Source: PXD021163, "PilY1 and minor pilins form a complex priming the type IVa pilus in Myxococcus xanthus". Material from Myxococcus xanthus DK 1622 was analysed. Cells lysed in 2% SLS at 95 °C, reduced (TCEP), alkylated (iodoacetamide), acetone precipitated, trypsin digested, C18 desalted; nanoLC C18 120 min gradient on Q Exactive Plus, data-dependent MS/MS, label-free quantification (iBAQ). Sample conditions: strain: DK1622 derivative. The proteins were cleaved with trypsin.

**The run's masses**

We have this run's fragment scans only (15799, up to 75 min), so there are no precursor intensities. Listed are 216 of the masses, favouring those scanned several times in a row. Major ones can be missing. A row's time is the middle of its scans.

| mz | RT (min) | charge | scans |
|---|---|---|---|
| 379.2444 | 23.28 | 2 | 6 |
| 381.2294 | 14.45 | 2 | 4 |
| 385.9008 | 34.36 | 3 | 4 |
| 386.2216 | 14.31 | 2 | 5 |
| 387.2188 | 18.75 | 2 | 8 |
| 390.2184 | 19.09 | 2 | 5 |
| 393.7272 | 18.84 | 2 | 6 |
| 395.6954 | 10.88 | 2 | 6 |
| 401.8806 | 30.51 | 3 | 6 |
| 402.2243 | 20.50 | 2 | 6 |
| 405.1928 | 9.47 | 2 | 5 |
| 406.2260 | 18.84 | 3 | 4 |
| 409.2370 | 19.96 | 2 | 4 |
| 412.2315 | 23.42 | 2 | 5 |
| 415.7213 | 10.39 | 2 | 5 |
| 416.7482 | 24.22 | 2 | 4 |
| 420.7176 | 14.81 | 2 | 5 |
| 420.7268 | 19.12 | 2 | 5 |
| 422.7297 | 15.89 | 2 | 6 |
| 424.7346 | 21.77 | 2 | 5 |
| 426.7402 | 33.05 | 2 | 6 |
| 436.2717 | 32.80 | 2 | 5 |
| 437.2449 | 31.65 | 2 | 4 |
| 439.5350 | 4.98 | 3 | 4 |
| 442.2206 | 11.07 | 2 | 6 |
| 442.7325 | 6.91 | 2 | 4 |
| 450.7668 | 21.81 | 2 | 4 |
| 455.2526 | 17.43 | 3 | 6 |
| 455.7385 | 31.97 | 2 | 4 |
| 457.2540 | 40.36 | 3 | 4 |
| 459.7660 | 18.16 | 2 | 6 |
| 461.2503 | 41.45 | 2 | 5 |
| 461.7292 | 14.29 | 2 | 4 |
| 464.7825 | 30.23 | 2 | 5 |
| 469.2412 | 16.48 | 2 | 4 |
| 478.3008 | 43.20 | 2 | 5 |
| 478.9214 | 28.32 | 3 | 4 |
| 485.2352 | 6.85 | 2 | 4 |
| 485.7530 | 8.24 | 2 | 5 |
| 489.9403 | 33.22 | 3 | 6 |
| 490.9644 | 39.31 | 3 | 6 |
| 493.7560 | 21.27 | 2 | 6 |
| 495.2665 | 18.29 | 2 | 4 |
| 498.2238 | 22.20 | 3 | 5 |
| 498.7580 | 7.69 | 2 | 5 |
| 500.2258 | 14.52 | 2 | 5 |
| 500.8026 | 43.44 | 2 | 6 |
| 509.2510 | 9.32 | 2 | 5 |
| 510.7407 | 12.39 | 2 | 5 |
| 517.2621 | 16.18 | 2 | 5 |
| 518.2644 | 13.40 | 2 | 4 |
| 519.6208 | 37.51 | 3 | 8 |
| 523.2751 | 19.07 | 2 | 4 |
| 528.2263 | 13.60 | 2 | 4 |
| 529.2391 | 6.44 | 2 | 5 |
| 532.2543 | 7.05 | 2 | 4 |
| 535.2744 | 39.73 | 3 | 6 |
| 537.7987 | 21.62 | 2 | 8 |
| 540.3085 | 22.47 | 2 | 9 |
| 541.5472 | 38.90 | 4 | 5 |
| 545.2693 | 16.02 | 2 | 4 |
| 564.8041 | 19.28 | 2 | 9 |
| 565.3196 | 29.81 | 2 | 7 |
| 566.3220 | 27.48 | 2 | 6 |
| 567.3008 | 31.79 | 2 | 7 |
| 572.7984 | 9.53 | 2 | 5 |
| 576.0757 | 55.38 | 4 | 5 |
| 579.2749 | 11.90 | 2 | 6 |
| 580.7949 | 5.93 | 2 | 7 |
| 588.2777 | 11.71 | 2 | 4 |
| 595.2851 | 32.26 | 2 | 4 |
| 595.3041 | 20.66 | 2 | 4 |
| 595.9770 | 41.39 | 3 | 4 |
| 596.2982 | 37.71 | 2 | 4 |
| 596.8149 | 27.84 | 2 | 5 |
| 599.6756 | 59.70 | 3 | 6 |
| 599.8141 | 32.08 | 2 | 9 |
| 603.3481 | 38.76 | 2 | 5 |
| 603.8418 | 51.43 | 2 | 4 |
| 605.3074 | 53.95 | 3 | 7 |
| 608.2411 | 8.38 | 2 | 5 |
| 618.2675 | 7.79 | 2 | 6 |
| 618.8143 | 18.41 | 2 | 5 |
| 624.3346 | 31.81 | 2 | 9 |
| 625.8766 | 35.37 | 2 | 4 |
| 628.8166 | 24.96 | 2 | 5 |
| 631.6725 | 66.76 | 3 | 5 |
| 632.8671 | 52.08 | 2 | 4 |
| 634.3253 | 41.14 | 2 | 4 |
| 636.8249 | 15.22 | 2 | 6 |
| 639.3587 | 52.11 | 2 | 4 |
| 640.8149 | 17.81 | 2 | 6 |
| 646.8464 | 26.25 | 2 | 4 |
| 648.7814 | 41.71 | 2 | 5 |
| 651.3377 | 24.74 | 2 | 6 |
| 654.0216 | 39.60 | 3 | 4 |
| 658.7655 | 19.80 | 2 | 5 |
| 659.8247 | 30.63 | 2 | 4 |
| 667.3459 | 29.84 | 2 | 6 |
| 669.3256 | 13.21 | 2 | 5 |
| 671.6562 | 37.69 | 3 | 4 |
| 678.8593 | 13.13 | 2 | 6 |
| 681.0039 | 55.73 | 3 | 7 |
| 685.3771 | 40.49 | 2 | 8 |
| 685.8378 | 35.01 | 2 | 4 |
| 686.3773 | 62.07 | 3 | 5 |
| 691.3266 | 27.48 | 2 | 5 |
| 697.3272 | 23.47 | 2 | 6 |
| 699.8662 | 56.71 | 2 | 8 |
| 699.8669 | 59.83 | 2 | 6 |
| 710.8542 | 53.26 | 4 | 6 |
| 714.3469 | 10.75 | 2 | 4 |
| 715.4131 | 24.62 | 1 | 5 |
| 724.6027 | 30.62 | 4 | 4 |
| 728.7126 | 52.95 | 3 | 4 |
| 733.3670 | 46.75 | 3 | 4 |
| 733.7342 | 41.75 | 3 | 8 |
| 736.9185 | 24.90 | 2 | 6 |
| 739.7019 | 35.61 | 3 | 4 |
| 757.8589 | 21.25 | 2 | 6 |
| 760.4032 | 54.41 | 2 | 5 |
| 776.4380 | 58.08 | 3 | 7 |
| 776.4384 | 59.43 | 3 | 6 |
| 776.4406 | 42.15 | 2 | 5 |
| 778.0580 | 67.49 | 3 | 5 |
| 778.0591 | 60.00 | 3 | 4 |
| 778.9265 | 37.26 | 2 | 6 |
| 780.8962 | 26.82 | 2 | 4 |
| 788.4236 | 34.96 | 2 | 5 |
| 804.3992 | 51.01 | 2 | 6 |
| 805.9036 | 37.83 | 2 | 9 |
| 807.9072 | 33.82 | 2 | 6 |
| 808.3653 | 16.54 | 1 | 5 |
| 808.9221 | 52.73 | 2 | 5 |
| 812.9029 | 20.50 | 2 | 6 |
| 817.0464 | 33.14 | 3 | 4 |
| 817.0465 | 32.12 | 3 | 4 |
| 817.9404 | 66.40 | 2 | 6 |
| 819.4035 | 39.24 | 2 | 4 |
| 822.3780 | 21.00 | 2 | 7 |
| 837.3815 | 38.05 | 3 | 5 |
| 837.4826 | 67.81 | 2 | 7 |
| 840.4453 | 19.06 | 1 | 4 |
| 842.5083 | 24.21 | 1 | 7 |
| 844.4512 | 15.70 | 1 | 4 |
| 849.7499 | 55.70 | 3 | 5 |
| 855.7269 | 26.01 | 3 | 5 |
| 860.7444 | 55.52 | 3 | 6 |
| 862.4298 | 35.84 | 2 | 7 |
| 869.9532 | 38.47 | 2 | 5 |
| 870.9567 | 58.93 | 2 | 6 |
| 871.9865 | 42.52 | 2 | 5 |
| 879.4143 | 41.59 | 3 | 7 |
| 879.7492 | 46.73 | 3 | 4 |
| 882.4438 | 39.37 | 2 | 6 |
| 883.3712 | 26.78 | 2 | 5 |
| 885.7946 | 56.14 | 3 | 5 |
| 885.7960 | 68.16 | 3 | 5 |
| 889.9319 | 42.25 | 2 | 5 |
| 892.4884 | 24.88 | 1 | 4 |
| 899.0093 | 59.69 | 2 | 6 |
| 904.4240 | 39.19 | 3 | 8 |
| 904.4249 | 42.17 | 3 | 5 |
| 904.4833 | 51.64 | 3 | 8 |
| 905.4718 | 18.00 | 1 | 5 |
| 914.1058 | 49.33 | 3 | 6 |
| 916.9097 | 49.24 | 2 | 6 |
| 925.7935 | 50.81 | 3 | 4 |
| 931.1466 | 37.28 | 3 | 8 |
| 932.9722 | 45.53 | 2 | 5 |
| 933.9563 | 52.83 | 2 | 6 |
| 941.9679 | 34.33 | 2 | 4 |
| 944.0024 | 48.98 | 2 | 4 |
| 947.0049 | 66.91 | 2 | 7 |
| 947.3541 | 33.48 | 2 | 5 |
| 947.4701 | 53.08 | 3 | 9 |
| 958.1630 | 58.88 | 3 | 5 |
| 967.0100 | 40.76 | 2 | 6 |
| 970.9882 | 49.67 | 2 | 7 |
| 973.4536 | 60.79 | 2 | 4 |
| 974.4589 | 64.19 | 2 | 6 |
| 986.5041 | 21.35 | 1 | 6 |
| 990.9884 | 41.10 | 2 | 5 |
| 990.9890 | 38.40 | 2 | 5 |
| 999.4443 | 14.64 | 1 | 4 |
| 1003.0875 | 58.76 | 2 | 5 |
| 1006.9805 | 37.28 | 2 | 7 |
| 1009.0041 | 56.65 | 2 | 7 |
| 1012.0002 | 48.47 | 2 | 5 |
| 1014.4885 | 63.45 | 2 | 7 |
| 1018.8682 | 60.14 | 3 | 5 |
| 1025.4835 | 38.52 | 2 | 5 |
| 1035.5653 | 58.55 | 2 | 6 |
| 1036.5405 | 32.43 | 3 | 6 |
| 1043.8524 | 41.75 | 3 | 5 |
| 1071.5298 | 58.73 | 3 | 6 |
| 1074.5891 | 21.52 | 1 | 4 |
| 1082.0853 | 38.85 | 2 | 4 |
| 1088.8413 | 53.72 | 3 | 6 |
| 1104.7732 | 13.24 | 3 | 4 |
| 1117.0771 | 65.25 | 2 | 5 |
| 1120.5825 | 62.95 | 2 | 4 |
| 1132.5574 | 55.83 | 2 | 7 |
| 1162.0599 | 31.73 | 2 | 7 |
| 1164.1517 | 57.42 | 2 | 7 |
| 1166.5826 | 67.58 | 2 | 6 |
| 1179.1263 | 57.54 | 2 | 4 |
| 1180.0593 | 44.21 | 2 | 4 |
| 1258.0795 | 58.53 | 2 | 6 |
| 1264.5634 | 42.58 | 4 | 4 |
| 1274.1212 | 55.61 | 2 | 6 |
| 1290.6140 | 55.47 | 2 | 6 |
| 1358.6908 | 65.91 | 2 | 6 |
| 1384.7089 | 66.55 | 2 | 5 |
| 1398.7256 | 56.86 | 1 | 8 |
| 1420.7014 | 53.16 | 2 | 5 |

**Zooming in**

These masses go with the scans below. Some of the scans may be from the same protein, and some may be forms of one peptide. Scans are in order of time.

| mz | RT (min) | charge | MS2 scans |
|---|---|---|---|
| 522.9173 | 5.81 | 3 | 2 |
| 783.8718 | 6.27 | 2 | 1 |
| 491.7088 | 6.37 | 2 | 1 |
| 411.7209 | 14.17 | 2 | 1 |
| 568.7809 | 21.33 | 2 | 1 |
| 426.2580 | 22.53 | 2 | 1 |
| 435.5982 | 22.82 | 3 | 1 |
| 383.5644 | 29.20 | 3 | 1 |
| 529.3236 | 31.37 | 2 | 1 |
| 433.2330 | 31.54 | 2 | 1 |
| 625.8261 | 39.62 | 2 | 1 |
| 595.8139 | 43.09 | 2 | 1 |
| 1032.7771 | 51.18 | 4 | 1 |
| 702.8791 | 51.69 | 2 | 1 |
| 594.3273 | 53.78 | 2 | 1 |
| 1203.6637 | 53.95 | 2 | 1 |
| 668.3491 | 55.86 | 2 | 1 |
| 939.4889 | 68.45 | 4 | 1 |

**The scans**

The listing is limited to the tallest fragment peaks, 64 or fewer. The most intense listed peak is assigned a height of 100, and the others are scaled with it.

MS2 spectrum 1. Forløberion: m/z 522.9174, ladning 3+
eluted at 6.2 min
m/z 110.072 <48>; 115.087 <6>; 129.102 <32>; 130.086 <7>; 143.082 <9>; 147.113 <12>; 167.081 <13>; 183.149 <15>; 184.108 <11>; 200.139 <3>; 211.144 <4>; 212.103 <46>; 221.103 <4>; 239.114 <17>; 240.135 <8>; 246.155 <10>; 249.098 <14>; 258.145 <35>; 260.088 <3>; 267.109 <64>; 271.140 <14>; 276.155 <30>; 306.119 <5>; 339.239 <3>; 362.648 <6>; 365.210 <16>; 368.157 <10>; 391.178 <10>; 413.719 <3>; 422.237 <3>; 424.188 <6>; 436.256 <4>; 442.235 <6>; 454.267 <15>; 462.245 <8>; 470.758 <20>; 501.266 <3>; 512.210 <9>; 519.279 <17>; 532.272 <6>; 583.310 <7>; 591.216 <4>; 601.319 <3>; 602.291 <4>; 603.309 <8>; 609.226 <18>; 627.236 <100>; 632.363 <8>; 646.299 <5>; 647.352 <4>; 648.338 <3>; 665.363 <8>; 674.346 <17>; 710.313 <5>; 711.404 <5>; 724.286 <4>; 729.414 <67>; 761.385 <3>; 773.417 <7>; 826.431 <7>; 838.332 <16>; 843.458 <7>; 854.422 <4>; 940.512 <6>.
ID: HETSGDPNPIKDEK
Estimated confidence: near certain, 99%
Competing matches: nothing close
Source protein: Lipoprotein (MXAN_5508, Q1D122)
Fragment assignments: 110.072 H immonium, 129.102 y1-H2O, 130.086 y1-NH3, 147.113 y1, 183.149 int(PI-CO), 184.108 int(PN-CO), 211.144 int(PI), 212.103 int(PN), 239.114 a2, 249.098 b2-H2O, 258.145 y2-H2O, 260.088 int(SGD), 267.109 b2, 276.155 y2, 339.239 int(PIK), 362.648 b7++, 365.210 y6++, 368.157 b3, 391.178 y3, 413.719 y7-NH3++, 422.237 y7++, 454.267 int(PIKD), 462.245 y8-NH3++, 470.758 y8++, 501.266 y4-H2O, 512.210 b5, 519.279 y4, 583.310 int(PIKDE), 609.226 b6-H2O, 627.236 b6, 632.363 y5, 646.299 b12++, 665.363 int(PNPIKD), 711.404 y6-H2O, 724.286 b7, 729.414 y6, 826.431 y7-NH3, 838.332 b8, 843.458 y7, 940.512 y8

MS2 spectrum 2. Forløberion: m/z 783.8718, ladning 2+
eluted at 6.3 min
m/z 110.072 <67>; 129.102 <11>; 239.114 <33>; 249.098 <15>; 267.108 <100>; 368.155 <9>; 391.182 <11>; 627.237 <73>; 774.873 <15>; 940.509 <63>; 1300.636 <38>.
The same neutral mass as scan 1, at another charge and at about the same time. The peaks in common include scan 1's b2, b3, b6, y3 and y8.
ID: HETSGDPNPIKDEK
Estimated confidence: very likely, 90%
Competing matches: nothing close
Source protein: Lipoprotein (MXAN_5508, Q1D122)
Fragment assignments: 110.072 H immonium, 129.102 y1-H2O, 239.114 a2, 249.098 b2-H2O, 267.108 b2, 368.155 b3, 391.182 y3, 627.237 b6, 774.873 precursor-H2O++, 940.509 y8, 1300.636 y12

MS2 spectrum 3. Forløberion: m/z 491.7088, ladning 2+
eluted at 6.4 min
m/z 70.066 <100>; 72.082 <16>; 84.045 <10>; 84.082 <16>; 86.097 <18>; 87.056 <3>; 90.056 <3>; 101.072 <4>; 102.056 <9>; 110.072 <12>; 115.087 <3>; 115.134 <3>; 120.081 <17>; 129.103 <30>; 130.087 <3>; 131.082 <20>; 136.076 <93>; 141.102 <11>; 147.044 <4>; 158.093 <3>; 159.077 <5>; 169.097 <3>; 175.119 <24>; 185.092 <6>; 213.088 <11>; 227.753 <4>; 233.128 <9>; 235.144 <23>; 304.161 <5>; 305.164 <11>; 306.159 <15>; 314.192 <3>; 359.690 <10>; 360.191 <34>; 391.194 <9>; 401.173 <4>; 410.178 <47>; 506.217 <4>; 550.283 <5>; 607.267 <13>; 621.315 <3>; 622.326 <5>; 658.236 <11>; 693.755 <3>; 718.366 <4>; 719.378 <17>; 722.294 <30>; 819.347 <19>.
ID: YPDTDSER
Estimated confidence: near certain, 99%
Competing matches: nothing close
Source protein: ABC transporter ATP-binding protein (MXAN_5168, Q1D202)
Fragment assignments: 70.066 P immonium, 84.045 E-H2O immonium, 102.056 E immonium, 136.076 Y immonium, 158.093 y1-NH3, 175.119 y1, 185.092 int(PD-CO), 213.088 int(PD), 233.128 a2, 304.161 y2, 391.194 y3, 401.173 y7-H2O++, 410.178 y7++, 506.217 y4, 607.267 y5, 722.294 y6, 819.347 y7

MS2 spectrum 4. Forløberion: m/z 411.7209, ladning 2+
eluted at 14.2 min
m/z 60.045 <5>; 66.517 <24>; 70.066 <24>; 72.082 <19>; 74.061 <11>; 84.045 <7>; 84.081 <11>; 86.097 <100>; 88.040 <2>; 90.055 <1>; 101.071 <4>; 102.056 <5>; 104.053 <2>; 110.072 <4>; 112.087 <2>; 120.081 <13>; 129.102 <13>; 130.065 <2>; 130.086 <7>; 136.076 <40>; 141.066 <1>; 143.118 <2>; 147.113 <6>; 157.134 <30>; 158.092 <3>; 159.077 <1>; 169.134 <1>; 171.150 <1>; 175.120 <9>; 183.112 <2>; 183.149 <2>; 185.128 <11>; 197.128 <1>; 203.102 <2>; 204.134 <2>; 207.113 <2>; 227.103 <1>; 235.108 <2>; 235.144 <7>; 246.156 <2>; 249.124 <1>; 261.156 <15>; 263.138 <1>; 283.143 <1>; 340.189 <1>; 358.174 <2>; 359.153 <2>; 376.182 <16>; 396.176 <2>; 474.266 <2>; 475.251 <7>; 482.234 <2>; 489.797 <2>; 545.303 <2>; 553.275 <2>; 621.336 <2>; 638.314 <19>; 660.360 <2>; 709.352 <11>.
ID: LAYVDGGK
Estimated confidence: near certain, 99%
Competing matches: nothing close
Source protein: Adventurous gliding motility protein AglU (aglU, Q1D806)
Fragment assignments: 72.082 V immonium, 84.081 K-NH3 immonium, 86.097 L/I immonium, 88.040 D immonium, 129.102 y1-H2O, 130.086 y1-NH3, 136.076 Y immonium, 147.113 y1, 157.134 a2, 185.128 b2, 204.134 y2, 207.113 int(AY-CO), 235.108 int(AY), 235.144 int(YV-CO), 261.156 y3, 263.138 int(YV), 358.174 y4-H2O, 359.153 y4-NH3, 376.182 y4, 475.251 y5, 638.314 y6, 709.352 y7

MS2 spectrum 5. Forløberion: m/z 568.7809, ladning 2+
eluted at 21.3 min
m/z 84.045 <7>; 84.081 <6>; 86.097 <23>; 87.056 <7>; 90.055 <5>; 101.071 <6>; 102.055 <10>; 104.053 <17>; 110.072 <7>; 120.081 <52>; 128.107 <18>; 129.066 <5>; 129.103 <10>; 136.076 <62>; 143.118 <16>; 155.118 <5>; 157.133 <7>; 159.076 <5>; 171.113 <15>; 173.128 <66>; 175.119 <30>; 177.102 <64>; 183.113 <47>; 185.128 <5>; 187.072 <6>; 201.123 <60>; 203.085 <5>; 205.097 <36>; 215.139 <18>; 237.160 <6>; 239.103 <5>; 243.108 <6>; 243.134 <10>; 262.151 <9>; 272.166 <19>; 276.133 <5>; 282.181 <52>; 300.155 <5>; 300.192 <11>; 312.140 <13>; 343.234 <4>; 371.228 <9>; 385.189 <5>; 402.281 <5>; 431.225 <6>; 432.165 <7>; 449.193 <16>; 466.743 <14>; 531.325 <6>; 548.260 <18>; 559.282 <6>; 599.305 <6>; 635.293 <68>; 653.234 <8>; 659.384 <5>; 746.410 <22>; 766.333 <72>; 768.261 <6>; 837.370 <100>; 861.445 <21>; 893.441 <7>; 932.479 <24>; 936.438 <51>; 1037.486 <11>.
ID: VTVAMSVNC(+57.02)R
Estimated confidence: near certain, 99%
Competing matches: nothing close
Source protein: Lipoprotein (MXAN_5508, Q1D122)
Fragment assignments: 87.056 N immonium, 104.053 M immonium, 143.118 int(VA-CO), 171.113 int(VA), 173.128 a2, 175.119 y1, 183.113 b2-H2O, 201.123 b2, 203.085 int(AM), 282.181 b3-H2O, 300.192 b3, 343.234 a4, 371.228 b4, 432.165 y3-NH3, 449.193 y3, 548.260 y4, 635.293 y5, 766.333 y6, 837.370 y7, 936.438 y8, 1037.486 y9

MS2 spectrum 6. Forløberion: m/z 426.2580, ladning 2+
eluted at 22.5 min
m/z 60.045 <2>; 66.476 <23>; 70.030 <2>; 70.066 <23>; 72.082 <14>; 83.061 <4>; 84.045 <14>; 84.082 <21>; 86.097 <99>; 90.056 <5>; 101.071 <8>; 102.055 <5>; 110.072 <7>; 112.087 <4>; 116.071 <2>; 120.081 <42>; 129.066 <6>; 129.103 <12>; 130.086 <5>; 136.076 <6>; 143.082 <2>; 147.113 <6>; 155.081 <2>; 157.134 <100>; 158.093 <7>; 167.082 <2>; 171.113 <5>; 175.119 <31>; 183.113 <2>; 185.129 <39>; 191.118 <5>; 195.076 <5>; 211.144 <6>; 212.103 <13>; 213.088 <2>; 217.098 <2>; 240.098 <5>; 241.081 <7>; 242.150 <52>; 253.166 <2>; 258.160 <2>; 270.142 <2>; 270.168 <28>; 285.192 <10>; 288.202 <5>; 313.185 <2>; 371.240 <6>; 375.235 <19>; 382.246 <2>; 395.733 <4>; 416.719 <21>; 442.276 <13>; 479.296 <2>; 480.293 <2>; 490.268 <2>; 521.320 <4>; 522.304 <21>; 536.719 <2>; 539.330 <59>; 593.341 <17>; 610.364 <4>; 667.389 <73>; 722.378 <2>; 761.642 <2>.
ID: ALGAPPGIR
Estimated confidence: near certain, 99%
Competing matches: nothing close
Source protein: Holo-[acyl-carrier-protein] synthase (acpS, Q1D4A0)
Fragment assignments: 70.066 P immonium, 86.097 L/I immonium, 101.071 int(GA-CO), 112.087 R-NH3 immonium, 129.066 int(GA), 155.081 int(PG), 157.134 a2, 158.093 y1-NH3, 171.113 int(LG), 175.119 y1, 185.129 b2, 242.150 b3, 270.168 y5++, 285.192 a4, 288.202 y2, 313.185 b4, 442.276 y4, 522.304 y5-NH3, 539.330 y5, 593.341 y6-NH3, 610.364 y6, 667.389 y7

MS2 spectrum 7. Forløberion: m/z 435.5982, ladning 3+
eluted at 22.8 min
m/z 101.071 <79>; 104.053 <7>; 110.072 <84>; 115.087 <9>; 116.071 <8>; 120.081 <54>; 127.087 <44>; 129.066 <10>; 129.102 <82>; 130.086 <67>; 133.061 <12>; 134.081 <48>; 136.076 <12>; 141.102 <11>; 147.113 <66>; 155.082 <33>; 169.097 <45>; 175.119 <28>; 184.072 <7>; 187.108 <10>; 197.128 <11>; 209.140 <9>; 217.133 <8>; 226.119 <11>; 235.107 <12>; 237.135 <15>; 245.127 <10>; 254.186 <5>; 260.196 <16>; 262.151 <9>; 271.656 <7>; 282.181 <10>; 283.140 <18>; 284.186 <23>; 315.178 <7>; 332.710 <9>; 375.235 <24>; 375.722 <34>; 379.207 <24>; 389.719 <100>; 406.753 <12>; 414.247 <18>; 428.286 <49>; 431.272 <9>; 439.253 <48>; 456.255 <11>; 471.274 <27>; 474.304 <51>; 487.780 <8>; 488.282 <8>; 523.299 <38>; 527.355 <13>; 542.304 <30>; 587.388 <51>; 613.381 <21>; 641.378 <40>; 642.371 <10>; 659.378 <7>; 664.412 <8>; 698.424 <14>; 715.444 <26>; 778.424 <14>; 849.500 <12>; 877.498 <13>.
ID: RTGVQVHVPALK
Estimated confidence: near certain, 99%
Competing matches: nothing close
Source protein: Lipoprotein (MXAN_5508, Q1D122)
Fragment assignments: 101.071 Q immonium, 110.072 H immonium, 129.102 y1-H2O, 130.086 y1-NH3, 147.113 y1, 260.196 y2, 271.656 b5++, 282.181 int(PAL), 315.178 b3, 332.710 y6++, 389.719 b7++, 414.247 b4, 428.286 y4, 439.253 b8++, 487.780 b9++, 488.282 b9++ M+1, 523.299 b10++, 527.355 y5, 542.304 b5, 613.381 a6, 641.378 b6, 664.412 y6, 778.424 b7, 849.500 a8, 877.498 b8

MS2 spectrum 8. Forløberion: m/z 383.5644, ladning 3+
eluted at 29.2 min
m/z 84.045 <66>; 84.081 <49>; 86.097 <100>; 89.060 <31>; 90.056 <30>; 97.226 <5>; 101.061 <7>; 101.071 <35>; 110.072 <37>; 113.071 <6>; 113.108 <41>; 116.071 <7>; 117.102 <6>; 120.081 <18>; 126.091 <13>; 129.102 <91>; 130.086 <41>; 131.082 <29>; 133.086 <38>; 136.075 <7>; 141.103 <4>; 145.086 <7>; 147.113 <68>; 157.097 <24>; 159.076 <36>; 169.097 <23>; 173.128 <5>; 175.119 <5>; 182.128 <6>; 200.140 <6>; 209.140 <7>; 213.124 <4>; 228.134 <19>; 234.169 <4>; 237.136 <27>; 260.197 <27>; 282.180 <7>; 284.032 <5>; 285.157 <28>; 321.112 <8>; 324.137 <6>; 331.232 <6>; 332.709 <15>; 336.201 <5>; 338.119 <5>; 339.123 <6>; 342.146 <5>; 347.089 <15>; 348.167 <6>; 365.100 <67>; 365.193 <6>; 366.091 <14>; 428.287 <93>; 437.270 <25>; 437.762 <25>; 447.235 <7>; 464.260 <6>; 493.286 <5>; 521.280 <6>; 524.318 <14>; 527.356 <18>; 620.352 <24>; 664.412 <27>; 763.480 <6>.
Compared with scan 7, this peptide measures about 156.10 Da lighter. The peaks in common include scan 7's y1, y2, y4, y5, y6 and y6++. Moved by the same mass: that scan's b3 to 159.076 (b2 here).
ID: TGVQVHVPALK
Estimated confidence: near certain, 99%
Competing matches: nothing close
Source protein: Lipoprotein (MXAN_5508, Q1D122)
Fragment assignments: 84.045 Q-NH3 immonium, 84.081 K-NH3 immonium, 86.097 L/I immonium, 101.071 Q immonium, 110.072 H immonium, 129.102 y1-H2O, 130.086 y1-NH3, 131.082 a2, 147.113 y1, 159.076 b2, 260.197 y2, 282.180 int(PAL), 285.157 int(GVQ), 331.232 y3, 332.709 y6++, 336.201 int(VHV), 365.193 int(QVH), 428.287 y4, 437.762 y8-NH3++, 464.260 int(VQVH), 524.318 y10++, 527.356 y5, 664.412 y6, 763.480 y7

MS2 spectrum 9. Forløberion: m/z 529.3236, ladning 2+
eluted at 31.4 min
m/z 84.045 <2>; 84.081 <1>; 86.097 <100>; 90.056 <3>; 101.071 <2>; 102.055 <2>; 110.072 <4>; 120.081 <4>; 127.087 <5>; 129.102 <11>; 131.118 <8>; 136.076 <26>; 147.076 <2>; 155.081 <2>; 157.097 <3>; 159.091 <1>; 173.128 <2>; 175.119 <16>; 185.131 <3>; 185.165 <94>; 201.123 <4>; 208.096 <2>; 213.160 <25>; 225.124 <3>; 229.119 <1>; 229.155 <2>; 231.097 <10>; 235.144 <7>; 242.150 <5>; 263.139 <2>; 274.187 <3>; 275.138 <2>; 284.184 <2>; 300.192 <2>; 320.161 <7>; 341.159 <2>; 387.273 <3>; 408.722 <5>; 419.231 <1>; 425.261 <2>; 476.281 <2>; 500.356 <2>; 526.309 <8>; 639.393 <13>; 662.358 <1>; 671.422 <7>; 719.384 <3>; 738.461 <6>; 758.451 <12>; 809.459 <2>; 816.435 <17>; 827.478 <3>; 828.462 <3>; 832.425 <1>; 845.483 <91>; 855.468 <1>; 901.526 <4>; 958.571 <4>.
ID: VISSGNLLVR
Estimated confidence: near certain, 99%
Competing matches: nothing close
Source protein: inorganic diphosphatase (ppa, Q1D0V7)
Fragment assignments: 86.097 L/I immonium, 173.128 int(IS-CO), 175.119 y1, 185.165 a2, 201.123 int(IS), 213.160 b2, 274.187 y2, 300.192 b3, 387.273 y3, 500.356 y4, 671.422 y6, 758.451 y7, 827.478 y8-H2O, 828.462 y8-NH3, 845.483 y8, 958.571 y9

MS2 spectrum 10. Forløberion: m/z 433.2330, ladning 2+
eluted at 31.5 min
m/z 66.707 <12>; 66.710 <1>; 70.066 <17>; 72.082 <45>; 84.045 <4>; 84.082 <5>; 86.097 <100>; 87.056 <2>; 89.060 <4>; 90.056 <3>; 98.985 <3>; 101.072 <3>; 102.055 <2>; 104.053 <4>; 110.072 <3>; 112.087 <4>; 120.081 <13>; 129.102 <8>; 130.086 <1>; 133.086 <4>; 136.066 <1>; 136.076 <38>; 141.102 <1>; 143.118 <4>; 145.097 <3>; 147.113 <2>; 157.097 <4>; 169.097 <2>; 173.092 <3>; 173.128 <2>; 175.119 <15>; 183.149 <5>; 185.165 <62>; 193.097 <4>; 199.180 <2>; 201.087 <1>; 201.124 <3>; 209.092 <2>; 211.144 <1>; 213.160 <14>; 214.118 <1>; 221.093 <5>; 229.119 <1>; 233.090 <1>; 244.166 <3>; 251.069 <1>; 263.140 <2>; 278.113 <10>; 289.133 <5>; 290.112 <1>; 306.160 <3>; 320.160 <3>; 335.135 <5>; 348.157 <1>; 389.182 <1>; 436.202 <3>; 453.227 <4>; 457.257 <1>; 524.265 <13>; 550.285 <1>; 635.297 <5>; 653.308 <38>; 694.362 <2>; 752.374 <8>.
ID: LVEAFMR
Estimated confidence: near certain, 99%
Competing matches: nothing close
Source protein: Thiol-disulfide oxidoreductase resA (resA, Q1DAK6)
Fragment assignments: 72.082 V immonium, 84.045 E-H2O immonium, 86.097 L/I immonium, 102.055 E immonium, 104.053 M immonium, 112.087 R-NH3 immonium, 120.081 F immonium, 173.092 int(EA-CO), 175.119 y1, 185.165 a2, 201.087 int(EA), 201.124 int(VE-CO), 213.160 b2, 229.119 int(VE), 289.133 y2-NH3, 306.160 y2, 348.157 int(EAF), 436.202 y3-NH3, 453.227 y3, 524.265 y4, 635.297 y5-H2O, 653.308 y5, 752.374 y6

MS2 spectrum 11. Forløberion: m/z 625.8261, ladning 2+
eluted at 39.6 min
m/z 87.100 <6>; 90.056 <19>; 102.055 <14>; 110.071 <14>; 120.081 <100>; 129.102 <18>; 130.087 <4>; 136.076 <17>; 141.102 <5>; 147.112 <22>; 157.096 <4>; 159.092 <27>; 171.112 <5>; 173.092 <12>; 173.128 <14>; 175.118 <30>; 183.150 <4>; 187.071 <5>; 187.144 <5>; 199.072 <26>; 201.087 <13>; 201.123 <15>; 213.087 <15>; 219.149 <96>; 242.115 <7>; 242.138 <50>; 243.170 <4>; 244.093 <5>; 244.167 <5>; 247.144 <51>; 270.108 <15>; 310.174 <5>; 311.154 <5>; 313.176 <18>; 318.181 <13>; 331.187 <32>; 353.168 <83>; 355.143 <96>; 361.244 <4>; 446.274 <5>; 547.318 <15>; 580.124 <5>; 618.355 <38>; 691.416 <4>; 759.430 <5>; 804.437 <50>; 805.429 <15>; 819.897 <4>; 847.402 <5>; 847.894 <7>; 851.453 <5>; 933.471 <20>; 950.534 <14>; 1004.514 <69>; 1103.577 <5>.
ID: FVAEWATTAVR
Estimated confidence: very likely, 90%
Competing matches: nothing close
Source protein: OmpA domain protein (MXAN_4254, Q1D4J4)
Fragment assignments: 102.055 E immonium, 120.081 F immonium, 159.092 W immonium, 171.112 int(VA), 173.092 int(AT), 175.118 y1, 201.087 int(AE), 219.149 a2, 247.144 b2, 318.181 b3, 446.274 y4, 547.318 y5, 618.355 y6, 804.437 y7, 933.471 y8, 1004.514 y9, 1103.577 y10

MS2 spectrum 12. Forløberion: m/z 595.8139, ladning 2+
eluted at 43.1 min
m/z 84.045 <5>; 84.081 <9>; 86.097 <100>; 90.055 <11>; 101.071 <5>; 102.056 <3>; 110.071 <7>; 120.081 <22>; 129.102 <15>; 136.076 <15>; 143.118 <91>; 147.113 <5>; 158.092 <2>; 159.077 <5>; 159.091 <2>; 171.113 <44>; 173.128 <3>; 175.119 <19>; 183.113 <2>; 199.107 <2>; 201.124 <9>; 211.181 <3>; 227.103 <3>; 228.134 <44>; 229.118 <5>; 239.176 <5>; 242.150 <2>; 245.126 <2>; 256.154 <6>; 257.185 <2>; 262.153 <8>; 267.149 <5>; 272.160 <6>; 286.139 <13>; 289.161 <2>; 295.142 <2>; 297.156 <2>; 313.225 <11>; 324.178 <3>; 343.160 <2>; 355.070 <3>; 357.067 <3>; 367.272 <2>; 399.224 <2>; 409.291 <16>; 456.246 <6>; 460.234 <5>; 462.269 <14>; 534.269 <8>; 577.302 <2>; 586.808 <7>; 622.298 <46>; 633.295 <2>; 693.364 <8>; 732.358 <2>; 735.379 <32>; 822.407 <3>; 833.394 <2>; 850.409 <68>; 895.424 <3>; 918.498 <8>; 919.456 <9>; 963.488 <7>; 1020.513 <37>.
ID: GLGLDIC(+57.02)SISR
Estimated confidence: near certain, 99%
Competing matches: nothing close
Source protein: Holo-[acyl-carrier-protein] synthase (acpS, Q1D4A0)
Fragment assignments: 86.097 L/I immonium, 143.118 a2, 158.092 y1-NH3, 171.113 b2, 173.128 int(SI-CO), 175.119 y1, 183.113 int(SI-H2O), 201.124 int(SI), 228.134 b3, 229.118 int(LD), 245.126 y2-NH3, 262.153 y2, 286.139 int(GLD), 399.224 int(LGLD), 456.246 b5, 462.269 y4, 586.808 precursor-H2O++, 622.298 y5, 735.379 y6, 850.409 y7, 963.488 y8, 1020.513 y9

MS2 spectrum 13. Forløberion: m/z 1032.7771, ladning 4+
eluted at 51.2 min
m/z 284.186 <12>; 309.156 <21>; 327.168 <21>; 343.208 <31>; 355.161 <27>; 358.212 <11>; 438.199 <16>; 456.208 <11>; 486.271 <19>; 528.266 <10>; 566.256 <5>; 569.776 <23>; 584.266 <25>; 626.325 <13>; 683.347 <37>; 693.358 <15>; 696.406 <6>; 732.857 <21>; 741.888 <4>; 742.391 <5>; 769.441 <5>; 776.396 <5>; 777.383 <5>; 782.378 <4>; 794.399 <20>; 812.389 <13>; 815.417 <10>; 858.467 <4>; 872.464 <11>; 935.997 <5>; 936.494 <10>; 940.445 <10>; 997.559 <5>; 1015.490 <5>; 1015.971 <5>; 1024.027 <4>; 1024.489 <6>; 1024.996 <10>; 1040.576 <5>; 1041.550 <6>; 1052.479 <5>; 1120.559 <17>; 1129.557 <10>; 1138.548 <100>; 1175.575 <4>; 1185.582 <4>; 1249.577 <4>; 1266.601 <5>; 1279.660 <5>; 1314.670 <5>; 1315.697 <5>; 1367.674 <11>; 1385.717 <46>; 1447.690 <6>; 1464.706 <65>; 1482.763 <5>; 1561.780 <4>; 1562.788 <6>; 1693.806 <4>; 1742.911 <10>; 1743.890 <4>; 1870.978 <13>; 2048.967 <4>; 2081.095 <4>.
ID: PLTTDLKVETSEAPFLQPLPEQTQPTQPTQEGPADAPR
Estimated confidence: very likely, 90%
Competing matches: nothing close
Fragment assignments: 309.156 int(TQP-H2O), 327.168 int(TQP), 343.208 y3, 355.161 int(PEQ), 358.212 int(PFL), 456.208 int(PEQT), 486.271 int(PFLQ), 528.266 b5, 569.776 y11++, 584.266 int(PEQTQ), 626.325 y6, 683.347 y7, 693.358 b13++, 696.406 int(PFLQPL), 732.857 y14++, 741.888 b14++, 742.391 b14++ M+1, 769.441 b7, 812.389 y8, 815.417 b15++, 935.997 b17++, 936.494 b17++ M+1, 940.445 y9, 997.559 b9, 1015.490 y19-H2O++, 1015.971 y19-NH3++, 1024.489 y19++, 1024.996 y19++ M+1, 1129.557 y21++, 1138.548 y11, 1249.577 y12-NH3, 1266.601 y12, 1314.670 b12, 1367.674 y13, 1385.717 b13, 1447.690 y14-NH3, 1464.706 y14, 1482.763 b14, 1693.806 y16, 1742.911 b16, 1870.978 b17, 2081.095 b19

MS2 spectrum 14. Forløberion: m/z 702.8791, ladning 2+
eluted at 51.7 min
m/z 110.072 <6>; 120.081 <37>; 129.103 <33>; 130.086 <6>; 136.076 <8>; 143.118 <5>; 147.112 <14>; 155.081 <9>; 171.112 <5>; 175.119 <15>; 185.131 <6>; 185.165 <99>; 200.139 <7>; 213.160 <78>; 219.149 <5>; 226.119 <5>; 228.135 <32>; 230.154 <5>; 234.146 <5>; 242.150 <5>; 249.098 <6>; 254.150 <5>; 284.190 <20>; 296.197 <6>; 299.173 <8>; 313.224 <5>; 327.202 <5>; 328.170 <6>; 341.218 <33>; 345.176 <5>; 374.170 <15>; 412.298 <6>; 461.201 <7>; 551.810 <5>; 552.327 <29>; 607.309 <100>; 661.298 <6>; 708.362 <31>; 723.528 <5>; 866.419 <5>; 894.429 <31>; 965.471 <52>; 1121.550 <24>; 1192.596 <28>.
ID: VLAGVAWTPFESK
Estimated confidence: near certain, 99%
Competing matches: nothing close
Source protein: OmpA domain protein (MXAN_4254, Q1D4J4)
Fragment assignments: 120.081 F immonium, 129.103 y1-H2O, 130.086 y1-NH3, 143.118 int(VA-CO), 147.112 y1, 171.112 int(VA), 185.165 a2, 213.160 b2, 228.135 int(AGV), 234.146 y2, 242.150 int(LAG), 299.173 int(AGVA), 313.224 a4, 341.218 b4, 345.176 y3-H2O, 374.170 int(PFE), 461.201 int(PFES), 607.309 y5, 708.362 y6, 894.429 y7, 965.471 y8, 1121.550 y10, 1192.596 y11

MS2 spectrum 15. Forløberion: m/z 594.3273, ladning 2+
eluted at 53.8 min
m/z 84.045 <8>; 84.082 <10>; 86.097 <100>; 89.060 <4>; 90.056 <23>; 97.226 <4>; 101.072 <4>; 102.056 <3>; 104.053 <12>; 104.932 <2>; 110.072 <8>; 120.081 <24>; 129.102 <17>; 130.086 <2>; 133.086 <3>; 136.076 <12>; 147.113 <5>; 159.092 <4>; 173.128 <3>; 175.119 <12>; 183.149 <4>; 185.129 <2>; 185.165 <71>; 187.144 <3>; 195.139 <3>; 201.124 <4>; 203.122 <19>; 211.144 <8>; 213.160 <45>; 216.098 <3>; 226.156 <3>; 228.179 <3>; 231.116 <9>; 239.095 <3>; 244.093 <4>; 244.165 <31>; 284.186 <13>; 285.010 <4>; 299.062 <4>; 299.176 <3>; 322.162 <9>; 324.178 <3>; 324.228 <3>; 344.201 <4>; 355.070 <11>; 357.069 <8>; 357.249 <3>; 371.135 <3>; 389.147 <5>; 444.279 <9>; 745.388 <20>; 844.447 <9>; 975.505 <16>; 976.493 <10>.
ID: LVMVWDSLPK
Estimated confidence: near certain, 99%
Competing matches: nothing close
Source protein: ABC transporter ATP-binding protein (MXAN_5168, Q1D202)
Fragment assignments: 84.082 K-NH3 immonium, 86.097 L/I immonium, 104.053 M immonium, 129.102 y1-H2O, 130.086 y1-NH3, 147.113 y1, 159.092 W immonium, 173.128 int(SL-CO), 183.149 int(LP-CO), 185.165 a2, 201.124 int(SL), 203.122 int(VM-CO), 211.144 int(LP), 213.160 b2, 226.156 y2-H2O, 231.116 int(VM), 244.165 y2, 344.201 b3, 357.249 y3, 371.135 int(WDS-H2O), 389.147 int(WDS), 444.279 y4, 745.388 y6, 975.505 y8

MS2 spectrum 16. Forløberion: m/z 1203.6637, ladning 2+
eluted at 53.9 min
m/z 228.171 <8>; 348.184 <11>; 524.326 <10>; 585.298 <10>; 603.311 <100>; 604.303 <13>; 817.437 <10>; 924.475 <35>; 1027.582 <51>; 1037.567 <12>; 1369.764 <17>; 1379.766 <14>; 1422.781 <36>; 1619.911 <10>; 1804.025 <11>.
ID: LLSTDSGIHLAVTAPLTLPTGGGSK
Estimated confidence: very likely, 90%
Competing matches: nothing close
Source protein: OmpA domain protein (MXAN_4254, Q1D4J4)
Fragment assignments: 348.184 y4, 585.298 y7-H2O, 603.311 y7, 817.437 y9, 924.475 b9, 1027.582 y11, 1037.567 b10, 1369.764 y15, 1379.766 b14, 1619.911 y17, 1804.025 b18

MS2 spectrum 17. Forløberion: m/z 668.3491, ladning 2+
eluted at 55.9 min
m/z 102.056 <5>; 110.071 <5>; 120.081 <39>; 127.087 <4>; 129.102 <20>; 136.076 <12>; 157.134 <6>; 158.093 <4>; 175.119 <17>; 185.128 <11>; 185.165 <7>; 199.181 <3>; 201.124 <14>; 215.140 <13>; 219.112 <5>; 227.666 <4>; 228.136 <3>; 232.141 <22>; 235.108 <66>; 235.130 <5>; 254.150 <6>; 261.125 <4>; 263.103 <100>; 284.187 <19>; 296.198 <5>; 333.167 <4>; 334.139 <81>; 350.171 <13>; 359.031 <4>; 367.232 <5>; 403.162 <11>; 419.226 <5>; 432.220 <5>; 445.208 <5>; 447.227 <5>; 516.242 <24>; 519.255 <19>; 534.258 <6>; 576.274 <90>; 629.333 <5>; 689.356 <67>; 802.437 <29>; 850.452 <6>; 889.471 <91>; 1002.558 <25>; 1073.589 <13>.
ID: DFALSLLGSAEGR
Estimated confidence: near certain, 99%
Competing matches: nothing close
Source protein: Uncharacterized protein (MXAN_1242, Q1DCX2)
Fragment assignments: 102.056 E immonium, 120.081 F immonium, 157.134 int(AL-CO), 158.093 y1-NH3, 175.119 y1, 185.128 int(AL), 201.124 int(LS), 219.112 int(FA), 232.141 y2, 235.108 a2, 263.103 b2, 334.139 b3, 419.226 a4, 432.220 y4, 447.227 b4, 516.242 b5-H2O, 519.255 y5, 534.258 b5, 576.274 y6, 629.333 b6-H2O, 689.356 y7, 802.437 y8, 889.471 y9, 1002.558 y10, 1073.589 y11

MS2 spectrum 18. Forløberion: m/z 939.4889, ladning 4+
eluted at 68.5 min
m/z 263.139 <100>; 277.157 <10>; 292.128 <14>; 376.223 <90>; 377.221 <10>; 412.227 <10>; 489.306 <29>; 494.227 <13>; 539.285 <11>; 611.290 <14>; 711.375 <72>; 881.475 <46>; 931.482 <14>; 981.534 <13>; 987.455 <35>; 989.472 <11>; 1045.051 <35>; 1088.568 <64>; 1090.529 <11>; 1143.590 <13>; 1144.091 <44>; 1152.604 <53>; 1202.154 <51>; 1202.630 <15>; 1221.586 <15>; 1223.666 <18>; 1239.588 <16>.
ID: VYLLYQDENTLVQSGAVEASHTLGTALGIGLEGHAK
Estimated confidence: very likely, 90%
Competing matches: nothing close
Source protein: Uncharacterized protein (MXAN_1242, Q1DCX2)
Fragment assignments: 263.139 b2, 292.128 int(YQ), 376.223 b3, 412.227 y4, 489.306 b4, 711.375 y7, 881.475 y9, 931.482 y19++, 1045.051 y22++, 1088.568 y23++, 1143.590 y24-H2O++, 1144.091 y24-NH3++, 1152.604 y24++, 1202.154 y25++, 1221.586 b10-H2O, 1223.666 y13, 1239.588 b10

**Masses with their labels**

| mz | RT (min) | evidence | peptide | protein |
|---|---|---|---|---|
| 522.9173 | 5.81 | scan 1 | HETSGDPNPIKDEK | Lipoprotein (Q1D122) |
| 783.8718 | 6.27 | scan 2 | HETSGDPNPIKDEK | Lipoprotein (Q1D122) |
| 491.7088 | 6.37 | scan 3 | YPDTDSER | ABC transporter ATP-binding protein (Q1D202) |
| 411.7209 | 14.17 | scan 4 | LAYVDGGK | aglU |
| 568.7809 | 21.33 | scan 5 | VTVAMSVNC(+57.02)R | Lipoprotein (Q1D122) |
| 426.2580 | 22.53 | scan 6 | ALGAPPGIR | acpS |
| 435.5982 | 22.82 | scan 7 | RTGVQVHVPALK | Lipoprotein (Q1D122) |
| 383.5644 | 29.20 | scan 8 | TGVQVHVPALK | Lipoprotein (Q1D122) |
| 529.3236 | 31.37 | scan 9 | VISSGNLLVR | ppa |
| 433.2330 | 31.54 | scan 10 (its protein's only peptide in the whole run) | LVEAFMR | resA (rests on one peptide) |
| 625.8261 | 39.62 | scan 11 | FVAEWATTAVR | OmpA domain protein (Q1D4J4) |
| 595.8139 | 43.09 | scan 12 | GLGLDIC(+57.02)SISR | acpS |
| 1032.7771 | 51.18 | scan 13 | PLTTDLKVETSEAPFLQPLPEQTQPTQPTQEGPADAPR | - |
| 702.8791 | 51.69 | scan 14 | VLAGVAWTPFESK | OmpA domain protein (Q1D4J4) |
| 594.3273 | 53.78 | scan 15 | LVMVWDSLPK | ABC transporter ATP-binding protein (Q1D202) |
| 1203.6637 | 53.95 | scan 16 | LLSTDSGIHLAVTAPLTLPTGGGSK | OmpA domain protein (Q1D4J4) |
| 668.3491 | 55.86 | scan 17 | DFALSLLGSAEGR | Uncharacterized protein (Q1DCX2) |
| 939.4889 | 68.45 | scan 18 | VYLLYQDENTLVQSGAVEASHTLGTALGIGLEGHAK | Uncharacterized protein (Q1DCX2) |

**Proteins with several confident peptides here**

- Scans 1, 2, 5, 7 and 8: 4 peptides of Lipoprotein (MXAN_5508, Q1D122). These scans cover residues 100-109, 127-140 and 163-174 of its 178 residues.
- Scans 3 and 15: 2 peptides of ABC transporter ATP-binding protein (MXAN_5168, Q1D202). These scans cover residues 59-68 and 245-252 of its 807 residues.
- Scans 6 and 12: 2 peptides of Holo-[acyl-carrier-protein] synthase (acpS, Q1D4A0). These scans cover residues 5-15 and 64-72 of its 126 residues.
- Scans 11, 14 and 16: 3 peptides of OmpA domain protein (MXAN_4254, Q1D4J4). These scans cover residues 177-201, 214-224 and 319-331 of its 620 residues.
- Scans 17 and 18: 2 peptides of Uncharacterized protein (MXAN_1242, Q1DCX2). These scans cover residues 75-87 and 105-140 of its 373 residues.